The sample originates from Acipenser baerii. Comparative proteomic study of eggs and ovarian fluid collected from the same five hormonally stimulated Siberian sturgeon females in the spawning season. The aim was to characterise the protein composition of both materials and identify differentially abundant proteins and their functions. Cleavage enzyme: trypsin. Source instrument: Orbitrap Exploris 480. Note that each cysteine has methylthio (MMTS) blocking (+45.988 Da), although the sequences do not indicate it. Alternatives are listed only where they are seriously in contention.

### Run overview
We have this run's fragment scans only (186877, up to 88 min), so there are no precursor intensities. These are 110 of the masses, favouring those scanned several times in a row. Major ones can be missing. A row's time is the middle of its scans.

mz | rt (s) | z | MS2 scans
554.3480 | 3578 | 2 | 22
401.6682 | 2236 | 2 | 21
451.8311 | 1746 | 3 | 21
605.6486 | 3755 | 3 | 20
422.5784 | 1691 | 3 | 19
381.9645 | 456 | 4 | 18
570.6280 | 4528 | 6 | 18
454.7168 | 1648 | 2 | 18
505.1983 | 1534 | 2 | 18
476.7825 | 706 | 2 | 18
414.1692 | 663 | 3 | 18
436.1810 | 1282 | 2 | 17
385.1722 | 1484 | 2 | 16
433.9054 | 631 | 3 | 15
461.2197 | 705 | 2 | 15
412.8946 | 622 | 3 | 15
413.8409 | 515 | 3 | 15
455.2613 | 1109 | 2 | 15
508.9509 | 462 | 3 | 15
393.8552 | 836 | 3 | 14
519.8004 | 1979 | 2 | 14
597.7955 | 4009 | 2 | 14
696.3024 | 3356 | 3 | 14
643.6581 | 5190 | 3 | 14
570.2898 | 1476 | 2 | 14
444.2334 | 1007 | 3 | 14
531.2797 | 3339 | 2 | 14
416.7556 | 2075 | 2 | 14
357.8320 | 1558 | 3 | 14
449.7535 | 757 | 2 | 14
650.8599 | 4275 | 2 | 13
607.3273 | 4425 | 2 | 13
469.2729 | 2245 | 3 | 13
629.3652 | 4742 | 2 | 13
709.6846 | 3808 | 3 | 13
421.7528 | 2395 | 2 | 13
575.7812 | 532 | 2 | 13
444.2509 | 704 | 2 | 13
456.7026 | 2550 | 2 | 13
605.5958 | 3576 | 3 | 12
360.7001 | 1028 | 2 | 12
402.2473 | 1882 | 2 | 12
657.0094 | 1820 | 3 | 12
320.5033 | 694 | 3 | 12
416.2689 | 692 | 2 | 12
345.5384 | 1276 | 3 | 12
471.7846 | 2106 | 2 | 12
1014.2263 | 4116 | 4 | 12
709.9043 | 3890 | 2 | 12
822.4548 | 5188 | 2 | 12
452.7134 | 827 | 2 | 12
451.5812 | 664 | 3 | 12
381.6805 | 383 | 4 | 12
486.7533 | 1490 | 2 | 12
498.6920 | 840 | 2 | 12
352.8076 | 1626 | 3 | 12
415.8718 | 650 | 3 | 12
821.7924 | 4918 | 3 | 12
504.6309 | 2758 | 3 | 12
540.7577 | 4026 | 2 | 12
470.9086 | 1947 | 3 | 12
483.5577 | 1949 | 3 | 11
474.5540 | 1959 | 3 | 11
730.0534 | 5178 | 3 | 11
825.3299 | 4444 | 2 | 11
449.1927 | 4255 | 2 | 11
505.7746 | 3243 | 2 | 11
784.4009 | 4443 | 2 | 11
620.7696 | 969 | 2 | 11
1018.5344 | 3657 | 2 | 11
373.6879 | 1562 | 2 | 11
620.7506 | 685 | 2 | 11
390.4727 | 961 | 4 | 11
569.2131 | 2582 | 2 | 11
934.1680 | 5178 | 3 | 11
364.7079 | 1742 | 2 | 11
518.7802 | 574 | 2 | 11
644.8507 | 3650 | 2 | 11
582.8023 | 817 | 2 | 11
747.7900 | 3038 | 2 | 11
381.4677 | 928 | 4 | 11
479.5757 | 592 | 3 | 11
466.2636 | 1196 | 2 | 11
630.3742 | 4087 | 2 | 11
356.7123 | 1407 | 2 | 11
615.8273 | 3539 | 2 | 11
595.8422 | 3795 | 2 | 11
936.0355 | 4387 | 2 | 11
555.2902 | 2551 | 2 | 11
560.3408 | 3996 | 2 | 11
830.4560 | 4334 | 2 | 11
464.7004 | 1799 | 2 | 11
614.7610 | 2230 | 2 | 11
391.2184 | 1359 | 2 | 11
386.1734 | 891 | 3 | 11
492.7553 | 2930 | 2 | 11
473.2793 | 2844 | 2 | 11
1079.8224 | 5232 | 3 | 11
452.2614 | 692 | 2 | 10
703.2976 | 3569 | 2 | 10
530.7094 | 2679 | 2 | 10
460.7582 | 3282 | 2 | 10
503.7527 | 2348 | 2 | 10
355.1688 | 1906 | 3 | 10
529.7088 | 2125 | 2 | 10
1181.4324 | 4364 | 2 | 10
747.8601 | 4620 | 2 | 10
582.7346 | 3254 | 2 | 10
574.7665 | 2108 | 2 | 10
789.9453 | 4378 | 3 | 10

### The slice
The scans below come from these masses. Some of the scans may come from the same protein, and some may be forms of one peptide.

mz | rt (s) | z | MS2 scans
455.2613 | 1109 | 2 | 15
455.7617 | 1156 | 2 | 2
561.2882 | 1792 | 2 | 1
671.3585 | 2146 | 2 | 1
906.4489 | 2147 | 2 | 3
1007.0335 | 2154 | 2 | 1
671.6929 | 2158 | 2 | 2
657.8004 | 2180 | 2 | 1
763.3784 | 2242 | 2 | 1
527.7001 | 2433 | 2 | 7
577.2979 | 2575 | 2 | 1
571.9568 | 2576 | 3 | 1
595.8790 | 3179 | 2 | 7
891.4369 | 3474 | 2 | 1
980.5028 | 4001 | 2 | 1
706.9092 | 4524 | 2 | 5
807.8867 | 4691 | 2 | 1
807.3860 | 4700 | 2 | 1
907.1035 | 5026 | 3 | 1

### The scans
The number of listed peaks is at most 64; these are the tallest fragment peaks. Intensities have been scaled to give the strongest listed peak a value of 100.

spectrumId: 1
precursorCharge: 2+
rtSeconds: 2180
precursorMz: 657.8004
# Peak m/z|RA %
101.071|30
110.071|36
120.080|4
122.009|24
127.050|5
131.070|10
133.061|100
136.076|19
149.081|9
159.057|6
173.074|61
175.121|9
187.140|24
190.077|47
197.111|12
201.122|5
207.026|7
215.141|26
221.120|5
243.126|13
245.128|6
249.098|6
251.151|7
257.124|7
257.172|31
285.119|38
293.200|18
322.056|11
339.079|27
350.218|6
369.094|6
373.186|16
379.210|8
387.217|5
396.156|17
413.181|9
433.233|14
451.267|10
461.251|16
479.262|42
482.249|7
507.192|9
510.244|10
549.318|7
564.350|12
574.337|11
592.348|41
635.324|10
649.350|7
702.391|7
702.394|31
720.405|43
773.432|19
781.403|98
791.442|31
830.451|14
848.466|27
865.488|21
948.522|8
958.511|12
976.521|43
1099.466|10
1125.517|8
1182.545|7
Peaks accounted for: 133.06 y1 +N | 339.08 y3 +CG | 479.26 b4 | 592.35 b5 +L | 720.41 b6 +Q | 791.44 b7 +A | 848.47 b8 +G | 976.52 b9 +Q | 1125.52 b10 +C | 1182.55 b11 +G | 322.06 y3-NH3 | 461.25 b4-H2O | 574.34 b5-H2O | 702.39 b6-H2O | 773.43 b7-H2O | 387.22 b7-H2O 2+ | 830.45 b8-H2O | 958.51 b9-H2O | 215.14 a2 | 451.27 a4 | 564.35 a5 | 948.52 a9 | 207.03 internal CG | 251.15 internal HL | 257.12 internal QAG | 350.22 internal IVH | 379.21 internal HLQ | 101.07 imm Q | 110.07 imm H
Best match: EIVHLQAGQCGN (50%) or EIVHIQAGQCGN (50%)

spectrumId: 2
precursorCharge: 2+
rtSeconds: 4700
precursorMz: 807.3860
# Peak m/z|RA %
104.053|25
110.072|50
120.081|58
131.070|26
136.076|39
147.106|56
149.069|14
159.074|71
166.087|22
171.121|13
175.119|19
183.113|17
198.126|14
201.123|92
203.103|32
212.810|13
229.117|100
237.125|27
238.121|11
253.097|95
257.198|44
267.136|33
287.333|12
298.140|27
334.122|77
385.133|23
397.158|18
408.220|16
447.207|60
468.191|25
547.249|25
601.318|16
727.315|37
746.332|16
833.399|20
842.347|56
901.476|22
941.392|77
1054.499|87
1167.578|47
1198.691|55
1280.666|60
Peaks accounted for: 397.16 y3 +CTK | 468.19 y4 +A | 727.32 y7 +TSA | 842.35 y8 +D | 941.39 y9 +V | 1054.50 y10 +L | 1167.58 y11 +L | 1280.67 y12 +L | 334.12 b2 +WM[+15.9949] | 447.21 b3 +L | 104.05 imm M
Best match: WM[+15.9949]LLLVDTSAACTK (85%) or W[+15.9949]MLLLVDTSAACTK (5%)

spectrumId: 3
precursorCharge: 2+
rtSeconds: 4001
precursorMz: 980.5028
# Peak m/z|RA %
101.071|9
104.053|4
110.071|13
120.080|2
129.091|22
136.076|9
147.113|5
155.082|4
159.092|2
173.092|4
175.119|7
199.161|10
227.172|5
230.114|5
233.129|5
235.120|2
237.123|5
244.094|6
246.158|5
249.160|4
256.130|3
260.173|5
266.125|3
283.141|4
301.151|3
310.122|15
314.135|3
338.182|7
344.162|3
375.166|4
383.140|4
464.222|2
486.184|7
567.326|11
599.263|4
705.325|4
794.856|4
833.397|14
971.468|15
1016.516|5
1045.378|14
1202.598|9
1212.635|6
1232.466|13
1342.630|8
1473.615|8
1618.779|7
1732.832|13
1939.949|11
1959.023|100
Peaks accounted for: none made
Best match: unidentified

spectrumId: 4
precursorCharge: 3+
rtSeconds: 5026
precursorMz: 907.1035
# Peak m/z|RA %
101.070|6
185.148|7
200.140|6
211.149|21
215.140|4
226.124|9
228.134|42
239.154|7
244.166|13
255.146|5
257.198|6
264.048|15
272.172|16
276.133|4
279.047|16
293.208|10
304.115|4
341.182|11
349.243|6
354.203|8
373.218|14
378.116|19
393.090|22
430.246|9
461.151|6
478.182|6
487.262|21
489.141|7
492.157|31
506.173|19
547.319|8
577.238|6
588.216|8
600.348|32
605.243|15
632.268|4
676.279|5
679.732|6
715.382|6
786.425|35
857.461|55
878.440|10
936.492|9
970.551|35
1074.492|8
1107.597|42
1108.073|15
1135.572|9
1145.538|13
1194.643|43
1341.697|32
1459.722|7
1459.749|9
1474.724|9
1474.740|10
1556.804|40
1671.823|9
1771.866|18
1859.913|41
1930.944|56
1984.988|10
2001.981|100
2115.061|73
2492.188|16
Peaks accounted for: 272.17 y2 +PR | 373.22 y3 +T | 487.26 y4 +N | 600.35 y5 +I | 786.43 y6 +W | 857.46 y7 +A | 970.55 y8 +L | 1107.60 y9 +H | 1194.64 y10 +S | 1341.70 y11 +F | 1556.80 y13 +SQ | 1671.82 y14 +D | 1859.91 y16 +ST | 1930.94 y17 +A | 2001.98 y18 +A | 2115.06 y19 +I | 2492.19 y22 +CEV | 228.13 b2 +IN | 506.17 b4 +CE | 605.24 b5 +V | 255.15 y2-NH3 | 489.14 b4-NH3 | 588.22 b5-NH3 | 200.14 a2 | 478.18 a4 | 264.05 internal NC | 276.13 internal QF | 279.05 internal CE | 304.12 internal STD | 378.12 internal CEV | 393.09 internal NCE | 492.16 internal NCEV | 101.07 imm Q
Best match: INCEVIAASTDSQFSHLAWINTPR (99%)

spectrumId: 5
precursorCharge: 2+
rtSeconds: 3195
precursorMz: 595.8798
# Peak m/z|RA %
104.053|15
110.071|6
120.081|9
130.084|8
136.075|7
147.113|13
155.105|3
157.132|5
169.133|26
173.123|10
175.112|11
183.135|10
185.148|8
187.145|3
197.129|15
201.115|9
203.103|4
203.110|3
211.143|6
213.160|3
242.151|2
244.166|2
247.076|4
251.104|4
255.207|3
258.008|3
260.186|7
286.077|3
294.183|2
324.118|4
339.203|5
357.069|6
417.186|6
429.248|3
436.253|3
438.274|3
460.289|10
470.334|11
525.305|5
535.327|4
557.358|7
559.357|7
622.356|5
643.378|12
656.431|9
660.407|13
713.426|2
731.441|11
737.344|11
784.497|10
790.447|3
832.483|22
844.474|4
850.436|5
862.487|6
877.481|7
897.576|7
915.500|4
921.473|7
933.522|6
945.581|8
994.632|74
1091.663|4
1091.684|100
Peaks accounted for: 147.11 y1 +K | 470.33 y4 +PLI | 557.36 y5 +S | 656.43 y6 +V | 784.50 y7 +Q | 897.58 y8 +L | 994.63 y9 +P | 1091.68 y10 +P | 197.13 b2 +VP | 294.18 b3 +P | 535.33 b5 +LQ | 130.08 y1-NH3 | 169.13 a2 | 211.14 internal PL | 242.15 internal LQ | 339.20 internal PLQ | 436.25 internal PPLQ | 438.27 internal PLQV | 525.31 internal PLQVS | 622.36 internal PPLQVS
Best match: VPPLQVSPLIK (99%)

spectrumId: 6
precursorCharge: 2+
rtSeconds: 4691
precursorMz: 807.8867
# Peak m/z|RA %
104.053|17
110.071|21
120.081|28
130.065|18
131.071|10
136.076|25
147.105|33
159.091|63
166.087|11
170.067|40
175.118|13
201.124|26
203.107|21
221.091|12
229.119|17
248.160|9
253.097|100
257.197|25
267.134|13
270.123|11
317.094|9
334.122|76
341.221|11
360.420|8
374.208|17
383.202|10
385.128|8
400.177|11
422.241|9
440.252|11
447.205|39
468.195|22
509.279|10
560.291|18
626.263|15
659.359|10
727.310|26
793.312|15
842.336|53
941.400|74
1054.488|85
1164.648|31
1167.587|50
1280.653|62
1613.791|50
Peaks accounted for: 248.16 y2 +TK | 468.20 y4 +AC | 626.26 y6 +SA | 727.31 y7 +T | 842.34 y8 +D | 941.40 y9 +V | 1054.49 y10 +L | 1280.65 y12 +LL | 334.12 b2 +WM[+15.9949] | 447.21 b3 +L | 560.29 b4 +L | 270.12 b2-CH4SO | 374.21 internal M[+15.9949]LL | 104.05 imm M | 159.09 imm W
Best match: WM[+15.9949]LLLVDTSAACTK as its M+1 isotope (85%) or something unlisted (15%)

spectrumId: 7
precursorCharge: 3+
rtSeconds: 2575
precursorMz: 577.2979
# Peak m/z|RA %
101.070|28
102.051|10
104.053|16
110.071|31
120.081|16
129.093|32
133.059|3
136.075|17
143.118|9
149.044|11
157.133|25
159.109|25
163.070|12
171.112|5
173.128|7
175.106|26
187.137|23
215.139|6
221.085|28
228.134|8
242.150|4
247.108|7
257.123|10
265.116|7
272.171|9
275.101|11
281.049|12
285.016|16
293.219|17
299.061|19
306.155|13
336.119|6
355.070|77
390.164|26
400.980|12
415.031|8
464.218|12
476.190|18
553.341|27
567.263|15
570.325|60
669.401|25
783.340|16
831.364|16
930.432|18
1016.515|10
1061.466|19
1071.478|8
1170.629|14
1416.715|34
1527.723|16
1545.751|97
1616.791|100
Peaks accounted for: 272.17 y2 +PR | 570.33 y5 +GQL | 669.40 y6 +V | 1170.63 y10 | 1416.72 y12 +MD | 1545.75 y13 +E | 1616.79 y14 +A | 831.36 b7 | 930.43 b8 +V | 1061.47 b9 +M | 1527.72 y13-H2O | 157.13 a2 | 242.15 internal QL | 101.07 imm Q | 104.05 imm M
Best match: LAEMDRDVMVGQLPR (99%)

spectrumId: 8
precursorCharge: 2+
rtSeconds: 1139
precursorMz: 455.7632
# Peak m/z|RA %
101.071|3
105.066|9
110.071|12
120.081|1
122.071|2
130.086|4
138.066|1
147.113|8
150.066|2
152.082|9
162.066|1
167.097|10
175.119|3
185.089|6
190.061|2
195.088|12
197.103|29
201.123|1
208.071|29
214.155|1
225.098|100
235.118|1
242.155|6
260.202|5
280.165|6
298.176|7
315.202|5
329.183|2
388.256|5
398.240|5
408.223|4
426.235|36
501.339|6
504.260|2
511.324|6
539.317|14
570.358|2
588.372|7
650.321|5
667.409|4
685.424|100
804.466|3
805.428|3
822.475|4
Peaks accounted for: 147.11 y1 +K | 329.18 b4 | 426.24 b5 +P | 650.32 b7 +SH | 130.09 y1-NH3 | 408.22 b5-H2O | 101.07 a2 | 214.16 a3 | 398.24 a5 | 110.07 imm H
Best match: AGLSPSHLK as its M+1 isotope (98%)

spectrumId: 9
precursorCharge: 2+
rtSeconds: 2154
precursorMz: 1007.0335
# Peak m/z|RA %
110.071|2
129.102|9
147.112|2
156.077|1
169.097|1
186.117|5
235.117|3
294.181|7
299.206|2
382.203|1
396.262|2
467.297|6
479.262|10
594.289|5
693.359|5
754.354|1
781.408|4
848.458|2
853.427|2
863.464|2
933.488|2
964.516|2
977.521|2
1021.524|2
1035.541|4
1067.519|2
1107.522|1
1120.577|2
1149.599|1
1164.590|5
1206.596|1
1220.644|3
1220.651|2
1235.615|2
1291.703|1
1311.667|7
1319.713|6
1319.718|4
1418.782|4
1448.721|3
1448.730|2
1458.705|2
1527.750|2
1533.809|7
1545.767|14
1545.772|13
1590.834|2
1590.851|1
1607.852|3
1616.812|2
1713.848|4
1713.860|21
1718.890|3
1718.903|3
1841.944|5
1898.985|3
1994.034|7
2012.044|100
Peaks accounted for: 147.11 y1 +K | 294.18 y2 +F | 479.26 y4 +GQ | 594.29 y5 +D | 693.36 y6 +V | 863.46 y8 +AV | 964.52 y9 +T | 1035.54 y10 +A | 1164.59 y11 +E | 1311.67 y12 +F | 1448.72 y13 +H | 1545.77 y14 +P | 1616.81 y15 +A | 1713.86 y16 +P | 1841.94 y17 +K | 1898.99 y18 +G | 299.21 b3 +IGK | 396.26 b4 +P | 467.30 b5 +A | 977.52 b9 | 1149.60 b11 +AT | 1220.64 b12 +A | 1319.71 b13 +V | 1418.78 b14 +V | 1533.81 b15 +D | 1590.83 b16 +G | 1718.89 b17 +Q | 933.49 b18 2+ +F | 129.10 y1-H2O | 1527.75 y14-H2O | 169.10 internal PA | 235.12 internal PH | 110.07 imm H
Best match: IGKPAPHFEATAVVDGQFK as its M+1 isotope (99%)

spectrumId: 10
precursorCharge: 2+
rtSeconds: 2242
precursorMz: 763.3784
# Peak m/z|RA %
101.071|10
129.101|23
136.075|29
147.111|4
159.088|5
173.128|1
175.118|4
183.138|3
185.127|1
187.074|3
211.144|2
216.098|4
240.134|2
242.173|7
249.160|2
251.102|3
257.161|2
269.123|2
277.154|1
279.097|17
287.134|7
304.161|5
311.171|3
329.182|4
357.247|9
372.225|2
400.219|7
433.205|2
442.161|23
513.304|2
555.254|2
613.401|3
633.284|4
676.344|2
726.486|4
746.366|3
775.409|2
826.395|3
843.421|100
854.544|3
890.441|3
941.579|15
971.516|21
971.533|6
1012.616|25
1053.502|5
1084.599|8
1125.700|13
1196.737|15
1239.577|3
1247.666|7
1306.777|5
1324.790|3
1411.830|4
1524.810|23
Peaks accounted for: 175.12 y1 +R | 304.16 y2 +E | 433.21 y3 +E | 633.28 y5 +AE | 746.37 y6 +I | 843.42 y7 +P | 971.52 y8 +K | 1084.60 y9 +L | 1247.67 y10 +Y | 279.10 b2 +YD | 442.16 b3 +Y | 287.13 y2-NH3 | 826.40 y7-NH3 | 251.10 a2 | 185.13 internal IA | 211.14 internal PI | 249.16 internal YL-CO | 277.15 internal YL | 136.08 imm Y
Best match: YDYLKPIAEEER (99%)
Probable co-eluting peptide: LSQALASQLQKPIK (2+), giving 147.11 y1 | 329.18 b3 | 357.25 y3 | 400.22 b4 | 513.30 b5 | 613.40 y5 | 726.49 y6 | 854.54 y7 | 941.58 y8 | 1012.62 y9 | 1125.70 y10 | 1196.74 y11 | 1324.79 y12 | 1411.83 y13

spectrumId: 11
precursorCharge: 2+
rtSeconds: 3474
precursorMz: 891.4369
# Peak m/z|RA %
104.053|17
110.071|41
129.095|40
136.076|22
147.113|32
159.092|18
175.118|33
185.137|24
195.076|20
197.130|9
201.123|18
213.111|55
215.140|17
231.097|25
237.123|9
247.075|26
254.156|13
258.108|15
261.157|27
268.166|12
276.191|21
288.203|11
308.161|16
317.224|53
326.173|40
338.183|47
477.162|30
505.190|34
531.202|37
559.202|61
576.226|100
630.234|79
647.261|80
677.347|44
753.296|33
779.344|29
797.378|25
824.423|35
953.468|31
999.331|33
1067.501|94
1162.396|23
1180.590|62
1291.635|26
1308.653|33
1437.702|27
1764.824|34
Peaks accounted for: 147.11 y1 +K | 261.16 y2 +N | 677.35 y6 | 824.42 y7 +F | 953.47 y8 +E | 1067.50 y9 +N | 1180.59 y10 +L | 1308.65 y11 +Q | 1437.70 y12 +E | 231.10 b2 +ET | 1291.64 y11-NH3 | 326.17 b3-H2O
Best match: ETLEQLNEFSESLNK as its M+1 isotope (99%)

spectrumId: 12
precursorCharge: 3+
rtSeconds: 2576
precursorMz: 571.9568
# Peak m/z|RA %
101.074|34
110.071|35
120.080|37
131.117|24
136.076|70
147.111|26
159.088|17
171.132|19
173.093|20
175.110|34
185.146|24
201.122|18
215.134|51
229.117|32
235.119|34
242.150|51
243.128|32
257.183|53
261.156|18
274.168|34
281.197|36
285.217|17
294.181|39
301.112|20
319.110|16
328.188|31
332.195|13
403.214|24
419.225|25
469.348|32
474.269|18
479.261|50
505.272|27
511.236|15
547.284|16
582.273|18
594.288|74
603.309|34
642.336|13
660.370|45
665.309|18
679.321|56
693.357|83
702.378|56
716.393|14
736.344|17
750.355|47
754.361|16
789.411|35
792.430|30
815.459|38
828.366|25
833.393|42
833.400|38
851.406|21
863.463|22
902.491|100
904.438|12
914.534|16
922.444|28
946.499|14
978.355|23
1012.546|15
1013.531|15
Peaks accounted for: 147.11 y1 +K | 294.18 y2 +F | 479.26 y4 +GQ | 594.29 y5 +D | 693.36 y6 +V | 792.43 y7 +V | 863.46 y8 +A | 403.21 b4 | 679.32 b6 +FE | 750.36 b7 +A | 851.41 b8 +T | 922.44 b9 +A | 946.50 y9-H2O | 833.39 b8-H2O | 904.44 b9-H2O | 110.07 imm H | 120.08 imm F
Best match: PAPHFEATAVVDGQFK (99%)

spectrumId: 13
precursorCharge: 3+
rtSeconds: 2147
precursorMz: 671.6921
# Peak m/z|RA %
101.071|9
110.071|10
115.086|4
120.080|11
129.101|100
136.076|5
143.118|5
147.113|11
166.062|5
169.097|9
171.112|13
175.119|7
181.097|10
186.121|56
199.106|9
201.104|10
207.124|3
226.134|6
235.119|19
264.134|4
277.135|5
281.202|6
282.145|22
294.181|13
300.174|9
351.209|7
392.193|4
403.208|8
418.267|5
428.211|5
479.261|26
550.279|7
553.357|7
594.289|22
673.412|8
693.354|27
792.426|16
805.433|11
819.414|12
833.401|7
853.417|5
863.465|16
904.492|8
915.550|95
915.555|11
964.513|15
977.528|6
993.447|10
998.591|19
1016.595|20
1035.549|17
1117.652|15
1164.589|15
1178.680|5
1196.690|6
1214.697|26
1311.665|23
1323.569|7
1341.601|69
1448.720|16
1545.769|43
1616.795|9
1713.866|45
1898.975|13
Peaks accounted for: 147.11 y1 +K | 294.18 y2 +F | 479.26 y4 +GQ | 594.29 y5 +D | 693.35 y6 +V | 792.43 y7 +V | 863.47 y8 +A | 964.51 y9 +T | 1035.55 y10 +A | 1164.59 y11 +E | 1311.67 y12 +F | 1448.72 y13 +H | 1545.77 y14 +P | 1616.80 y15 +A | 1713.87 y16 +P | 1898.98 y18 +GK | 171.11 b2 +IG | 351.21 b7 2+ | 977.53 b9 +FE | 129.10 y1-H2O | 143.12 a2 | 403.21 internal PAPH | 550.28 internal PAPHF | 101.07 imm Q | 110.07 imm H | 120.08 imm F
Best match: IGKPAPHFEATAVVDGQFK as its M+1 isotope (99%)

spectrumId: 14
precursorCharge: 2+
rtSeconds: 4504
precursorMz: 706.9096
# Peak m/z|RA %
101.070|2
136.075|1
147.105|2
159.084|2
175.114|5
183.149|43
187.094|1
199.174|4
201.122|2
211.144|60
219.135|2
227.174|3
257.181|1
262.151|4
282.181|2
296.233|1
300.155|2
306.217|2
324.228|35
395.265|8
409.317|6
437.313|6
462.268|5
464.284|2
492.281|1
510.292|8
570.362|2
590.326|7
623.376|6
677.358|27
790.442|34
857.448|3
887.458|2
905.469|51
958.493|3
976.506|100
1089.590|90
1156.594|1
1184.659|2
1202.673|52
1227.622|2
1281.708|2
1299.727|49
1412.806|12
Peaks accounted for: 262.15 y2 +SR | 462.27 y4 +SI | 590.33 y5 +Q | 677.36 y6 +S | 790.44 y7 +L | 905.47 y8 +D | 976.51 y9 +A | 1089.59 y10 +L | 1202.67 y11 +L | 1299.73 y12 +P | 211.14 b2 +IP | 324.23 b3 +L | 437.31 b4 +L | 623.38 b6 +AD | 887.46 y8-H2O | 958.49 y9-H2O | 1184.66 y11-H2O | 1281.71 y12-H2O | 306.22 b3-H2O | 183.15 a2 | 296.23 a3 | 409.32 a4 | 1412.81 precursor | 201.12 internal LS | 227.17 internal LL | 300.16 internal LAD | 395.27 internal PLLA | 510.29 internal PLLAD | 101.07 imm Q
Best match: IPLLADLSQSISR (99%)

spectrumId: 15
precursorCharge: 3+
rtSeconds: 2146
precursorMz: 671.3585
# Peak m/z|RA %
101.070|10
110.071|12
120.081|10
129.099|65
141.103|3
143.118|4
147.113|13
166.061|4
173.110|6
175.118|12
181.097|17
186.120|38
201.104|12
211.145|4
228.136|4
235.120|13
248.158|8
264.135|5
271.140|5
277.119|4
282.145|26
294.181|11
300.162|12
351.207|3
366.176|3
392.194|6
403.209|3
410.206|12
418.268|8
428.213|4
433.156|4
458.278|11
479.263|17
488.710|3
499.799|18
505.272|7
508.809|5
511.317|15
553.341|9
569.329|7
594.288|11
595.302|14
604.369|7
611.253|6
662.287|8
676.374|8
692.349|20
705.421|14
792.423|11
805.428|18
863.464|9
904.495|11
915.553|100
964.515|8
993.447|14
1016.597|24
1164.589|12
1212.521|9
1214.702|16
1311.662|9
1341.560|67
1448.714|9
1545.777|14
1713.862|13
Compared with scan 12, the neutral mass is about 298.21 Da heavier. Shared peaks include that scan's y1, y2, y4, y5, y7 and y8.
Peaks accounted for: 147.11 y1 +K | 294.18 y2 +F | 479.26 y4 +GQ | 594.29 y5 +D | 792.42 y7 +VV | 863.46 y8 +A | 964.52 y9 +T | 1164.59 y11 +EA | 1311.66 y12 +F | 1448.71 y13 +H | 1545.78 y14 +P | 1713.86 y16 +PA | 351.21 b7 2+ | 141.10 b3-H2O 2+ | 143.12 a2 | 101.07 imm Q | 110.07 imm H | 120.08 imm F
Best match: IGKPAPHFEATAVVDGQFK (99%)
Probable co-eluting peptide: GAPTTPLTSVAVTK (2+), giving 418.27 y4 | 428.21 b5 | 604.37 y6 | 915.55 y9 | 1016.60 y10 | 1214.70 y12

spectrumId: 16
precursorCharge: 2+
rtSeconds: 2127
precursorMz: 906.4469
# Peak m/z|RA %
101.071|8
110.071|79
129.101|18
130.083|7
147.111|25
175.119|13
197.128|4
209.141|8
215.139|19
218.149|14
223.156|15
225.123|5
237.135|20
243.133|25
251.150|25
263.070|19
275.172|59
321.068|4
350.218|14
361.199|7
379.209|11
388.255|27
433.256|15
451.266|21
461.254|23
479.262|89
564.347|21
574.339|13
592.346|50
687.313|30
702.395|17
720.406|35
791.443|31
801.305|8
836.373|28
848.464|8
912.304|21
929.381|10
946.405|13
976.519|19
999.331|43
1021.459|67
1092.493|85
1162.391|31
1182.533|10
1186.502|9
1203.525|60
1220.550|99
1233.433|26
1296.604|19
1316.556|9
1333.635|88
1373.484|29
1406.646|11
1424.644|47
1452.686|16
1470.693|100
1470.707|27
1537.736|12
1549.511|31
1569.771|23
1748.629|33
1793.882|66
Peaks accounted for: 147.11 y1 +K | 218.15 y2 +A | 275.17 y3 +G | 388.26 y4 +I | 836.37 y8 | 1021.46 y10 +GQ | 1092.49 y11 +A | 1220.55 y12 +Q | 1333.64 y13 +L | 1470.69 y14 +H | 1569.77 y15 +V | 243.13 b2 +EI | 479.26 b4 +VH | 592.35 b5 +L | 720.41 b6 +Q | 791.44 b7 +A | 848.46 b8 +G | 976.52 b9 +Q | 1182.53 b11 +CG | 1296.60 b12 +N | 1424.64 b13 +Q | 1537.74 b14 +I | 129.10 y1-H2O | 1203.53 y12-NH3 | 225.12 b2-H2O | 461.25 b4-H2O | 574.34 b5-H2O | 702.40 b6-H2O | 1406.65 b13-H2O | 215.14 a2 | 451.27 a4 | 564.35 a5 | 209.14 internal VH-CO | 223.16 internal HL-CO | 237.14 internal VH | 251.15 internal HL | 321.07 internal CGN | 350.22 internal IVH | 379.21 internal HLQ | 101.07 imm Q | 110.07 imm H
Best match: EIVHLQAGQCGNQIGAK (50%) or EIVHIQAGQCGNQIGAK (50%)

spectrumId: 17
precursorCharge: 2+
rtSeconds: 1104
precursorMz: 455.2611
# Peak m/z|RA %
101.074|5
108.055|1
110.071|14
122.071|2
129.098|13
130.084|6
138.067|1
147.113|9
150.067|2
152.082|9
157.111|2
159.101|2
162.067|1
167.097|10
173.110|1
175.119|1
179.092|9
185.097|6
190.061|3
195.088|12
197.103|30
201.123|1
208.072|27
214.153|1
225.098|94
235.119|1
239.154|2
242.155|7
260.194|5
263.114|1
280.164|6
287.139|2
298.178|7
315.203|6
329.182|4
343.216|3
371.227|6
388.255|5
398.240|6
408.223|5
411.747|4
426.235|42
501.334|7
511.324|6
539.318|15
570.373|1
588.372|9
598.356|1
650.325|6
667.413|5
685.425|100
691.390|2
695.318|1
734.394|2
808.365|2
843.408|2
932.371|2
Peaks accounted for: 147.11 y1 +K | 260.19 y2 +L | 329.18 b4 | 426.24 b5 +P | 650.33 b7 +SH | 408.22 b5-H2O | 214.15 a3 | 398.24 a5 | 110.07 imm H
Best match: AGLSPSHLK (60%) or something unlisted (40%)

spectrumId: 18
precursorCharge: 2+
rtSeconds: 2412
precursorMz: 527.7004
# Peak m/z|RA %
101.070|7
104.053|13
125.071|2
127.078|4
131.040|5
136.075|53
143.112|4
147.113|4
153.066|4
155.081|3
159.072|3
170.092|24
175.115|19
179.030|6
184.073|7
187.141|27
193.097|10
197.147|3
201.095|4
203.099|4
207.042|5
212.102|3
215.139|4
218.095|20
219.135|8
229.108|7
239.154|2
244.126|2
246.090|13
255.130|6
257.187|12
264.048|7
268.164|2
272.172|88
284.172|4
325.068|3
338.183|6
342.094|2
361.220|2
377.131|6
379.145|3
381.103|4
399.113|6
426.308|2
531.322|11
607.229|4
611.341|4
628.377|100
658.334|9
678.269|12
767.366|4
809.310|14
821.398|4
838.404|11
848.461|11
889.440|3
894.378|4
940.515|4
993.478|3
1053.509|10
Peaks accounted for: 272.17 y2 +PR | 607.23 y5 +ACD | 678.27 y6 +A | 809.31 y7 +M | 246.09 b2 +NM | 377.13 b3 +M | 218.10 a2 | 104.05 imm M
Best match: NMMAACDPR (99%)

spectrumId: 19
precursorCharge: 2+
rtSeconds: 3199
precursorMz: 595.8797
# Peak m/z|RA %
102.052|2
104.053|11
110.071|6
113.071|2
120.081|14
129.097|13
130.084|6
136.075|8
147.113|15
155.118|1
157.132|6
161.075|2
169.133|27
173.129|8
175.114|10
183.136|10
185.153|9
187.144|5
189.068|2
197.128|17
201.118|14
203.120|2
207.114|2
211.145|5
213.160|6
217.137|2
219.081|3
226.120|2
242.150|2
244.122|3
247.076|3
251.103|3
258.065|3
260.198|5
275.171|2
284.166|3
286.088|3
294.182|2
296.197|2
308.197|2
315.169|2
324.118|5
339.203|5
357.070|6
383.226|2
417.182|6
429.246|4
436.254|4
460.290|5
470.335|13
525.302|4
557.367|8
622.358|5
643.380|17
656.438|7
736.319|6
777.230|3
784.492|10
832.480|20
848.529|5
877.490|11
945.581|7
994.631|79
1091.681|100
The same precursor as scan 5 and at about the same time. Shared peaks include that scan's b3, y1, y4, y5, y6, y7, y9 and y10.
Peaks accounted for: 147.11 y1 +K | 260.20 y2 +I | 470.34 y4 +PL | 557.37 y5 +S | 656.44 y6 +V | 784.49 y7 +Q | 994.63 y9 +PL | 1091.68 y10 +P | 197.13 b2 +VP | 294.18 b3 +P | 130.08 y1-NH3 | 169.13 a2 | 211.15 internal PL | 242.15 internal LQ | 308.20 internal PPL | 315.17 internal QVS | 339.20 internal PLQ | 436.25 internal PPLQ | 525.30 internal PLQVS | 622.36 internal PPLQVS
Best match: VPPLQVSPLIK (99%)

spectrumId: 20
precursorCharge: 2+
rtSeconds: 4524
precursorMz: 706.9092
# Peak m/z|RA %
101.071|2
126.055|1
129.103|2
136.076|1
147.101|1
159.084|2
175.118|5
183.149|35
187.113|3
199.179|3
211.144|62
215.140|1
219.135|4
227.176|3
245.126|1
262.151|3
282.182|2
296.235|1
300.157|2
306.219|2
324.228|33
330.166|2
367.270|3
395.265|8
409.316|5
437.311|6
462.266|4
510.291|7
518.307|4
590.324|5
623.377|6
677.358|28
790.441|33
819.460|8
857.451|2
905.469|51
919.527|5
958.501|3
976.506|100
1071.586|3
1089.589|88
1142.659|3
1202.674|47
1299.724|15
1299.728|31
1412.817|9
The same precursor as scan 14 and at about the same time. Recurring here: that scan's y5, y6, y7, y8, y9, y10, y11 and y12.
Peaks accounted for: 175.12 y1 +R | 262.15 y2 +S | 462.27 y4 +SI | 590.32 y5 +Q | 677.36 y6 +S | 790.44 y7 +L | 905.47 y8 +D | 976.51 y9 +A | 1089.59 y10 +L | 1202.67 y11 +L | 1299.73 y12 +P | 211.14 b2 +IP | 324.23 b3 +L | 437.31 b4 +L | 623.38 b6 +AD | 245.13 y2-NH3 | 958.50 y9-H2O | 1071.59 y10-H2O | 306.22 b3-H2O | 183.15 a2 | 296.24 a3 | 409.32 a4 | 1412.82 precursor | 199.18 internal LL-CO | 227.18 internal LL | 300.16 internal LAD | 395.27 internal PLLA | 510.29 internal PLLAD | 101.07 imm Q
Best match: IPLLADLSQSISR (99%)

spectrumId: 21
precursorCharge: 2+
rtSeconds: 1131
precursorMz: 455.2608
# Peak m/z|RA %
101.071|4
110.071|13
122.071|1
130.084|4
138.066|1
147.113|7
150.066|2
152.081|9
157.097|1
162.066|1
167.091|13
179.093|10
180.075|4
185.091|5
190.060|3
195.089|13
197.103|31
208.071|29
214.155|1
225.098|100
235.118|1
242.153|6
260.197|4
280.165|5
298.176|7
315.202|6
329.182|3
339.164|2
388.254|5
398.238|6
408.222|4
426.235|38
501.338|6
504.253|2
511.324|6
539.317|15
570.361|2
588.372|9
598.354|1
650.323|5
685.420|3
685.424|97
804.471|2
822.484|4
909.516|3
Peaks accounted for: 147.11 y1 +K | 260.20 y2 +L | 242.15 b3 +AGL | 329.18 b4 +S | 426.24 b5 +P | 650.32 b7 +SH | 408.22 b5-H2O | 101.07 a2 | 214.16 a3 | 398.24 a5 | 909.52 precursor | 110.07 imm H
Best match: AGLSPSHLK (45%) or something unlisted (55%)

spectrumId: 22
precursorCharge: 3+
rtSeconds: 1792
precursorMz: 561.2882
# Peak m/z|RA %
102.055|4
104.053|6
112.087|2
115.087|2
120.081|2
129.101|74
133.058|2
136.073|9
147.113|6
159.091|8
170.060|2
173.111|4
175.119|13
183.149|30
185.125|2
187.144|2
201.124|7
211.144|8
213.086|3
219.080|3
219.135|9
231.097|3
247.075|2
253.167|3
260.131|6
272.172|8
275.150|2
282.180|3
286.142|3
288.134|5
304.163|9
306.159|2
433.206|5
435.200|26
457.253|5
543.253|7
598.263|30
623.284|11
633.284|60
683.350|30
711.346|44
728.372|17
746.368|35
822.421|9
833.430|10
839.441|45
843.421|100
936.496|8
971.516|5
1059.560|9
Compared with scan 10, this peptide measures about 156.10 Da heavier. The peaks in common include scan 10's y1, y2, y3, y5, y6, y7 and y8. Moved by the same mass: that scan's b2 to 435.20 (b3 here), b3 to 598.26 (b4 here).
Peaks accounted for: 175.12 y1 +R | 304.16 y2 +E | 433.21 y3 +E | 633.28 y5 +AE | 746.37 y6 +I | 843.42 y7 +P | 971.52 y8 +K | 435.20 b3 +RYD | 598.26 b4 +Y | 711.35 b5 +L | 839.44 b6 +K | 936.50 b7 +P | 822.42 b6-NH3 | 683.35 a5 | 183.15 internal PI-CO | 211.14 internal PI | 282.18 internal PIA | 102.06 imm E | 112.09 imm R-NH3 | 136.07 imm Y
Best match: RYDYLKPIAEEER (99%)

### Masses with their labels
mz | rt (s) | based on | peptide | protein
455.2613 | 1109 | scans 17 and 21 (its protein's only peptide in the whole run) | AGLSPSHLK (uncertain) | PROX1, if the peptide is right (rests on one peptide)
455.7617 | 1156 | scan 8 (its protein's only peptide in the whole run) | AGLSPSHLK as its M+1 isotope | PROX1 (rests on one peptide)
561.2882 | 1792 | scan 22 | RYDYLKPIAEEER | ATP synthase F(0) complex subunit e, mitochondrial (A0AAD8GLB1)
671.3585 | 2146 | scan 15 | IGKPAPHFEATAVVDGQFK | Peroxiredoxin-2 (A0A444V508)
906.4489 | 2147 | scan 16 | EIVHLQAGQCGNQIGAK (I or L uncertain) | TUBB4B
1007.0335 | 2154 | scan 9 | IGKPAPHFEATAVVDGQFK as its M+1 isotope | Peroxiredoxin-2 (A0A444V508)
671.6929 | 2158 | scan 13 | IGKPAPHFEATAVVDGQFK as its M+1 isotope | Peroxiredoxin-2 (A0A444V508)
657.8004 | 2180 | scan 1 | EIVHLQAGQCGN (I or L uncertain) | TUBB4B
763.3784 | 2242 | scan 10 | YDYLKPIAEEER | ATP synthase F(0) complex subunit e, mitochondrial (A0AAD8GLB1)
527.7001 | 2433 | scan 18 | NMMAACDPR | TUBB4B
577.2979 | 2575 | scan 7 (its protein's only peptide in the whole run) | LAEMDRDVMVGQLPR | Protein LZIC (A0A662YJY4) (rests on one peptide)
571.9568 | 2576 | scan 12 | PAPHFEATAVVDGQFK | Peroxiredoxin-2 (A0A444V508)
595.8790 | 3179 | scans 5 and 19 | VPPLQVSPLIK | ATP synthase F(0) complex subunit e, mitochondrial (A0AAD8GLB1)
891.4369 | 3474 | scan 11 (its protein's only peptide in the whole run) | ETLEQLNEFSESLNK as its M+1 isotope | Protein LZIC (A0A662YJY4) (rests on one peptide)
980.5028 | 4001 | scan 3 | not assigned | -
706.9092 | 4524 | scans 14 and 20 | IPLLADLSQSISR | Peroxiredoxin-2 (A0A444V508)
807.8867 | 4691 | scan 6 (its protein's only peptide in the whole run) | WM[+15.9949]LLLVDTSAACTK as its M+1 isotope | Uncharacterized protein (A0A444V4M8) (rests on one peptide)
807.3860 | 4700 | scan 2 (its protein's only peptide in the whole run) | WM[+15.9949]LLLVDTSAACTK (site uncertain) | Uncharacterized protein (A0A444V4M8) (rests on one peptide)
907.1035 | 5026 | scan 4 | INCEVIAASTDSQFSHLAWINTPR | Peroxiredoxin-2 (A0A444V508)

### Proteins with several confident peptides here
- Scans 1, 16 and 18: 3 peptides of Tubulin beta chain (TUBB4B, A0AAD8CQH2, Acipenser oxyrinchus). These scans cover residues 3-19 and 298-306 of its 445 residues.
- Scans 4, 9, 12, 13, 14, 15 and 20: 4 peptides of Peroxiredoxin-2 (EOD39_16811, A0A444V508, Acipenser ruthenus). These scans cover residues 23-41, 83-106 and 116-128 of its 213 residues.
- Scans 5, 10, 19 and 22: 3 peptides of ATP synthase F(0) complex subunit e, mitochondrial (AOXY_G2141, A0AAD8GLB1, Acipenser oxyrinchus). These scans cover residues 2-12 and 29-41 of its 71 residues.
- Scans 7 and 11: 2 peptides of Protein LZIC (EOD39_15202, A0A662YJY4, Acipenser ruthenus). These scans cover residues 48-62 and 110-124 of its 173 residues.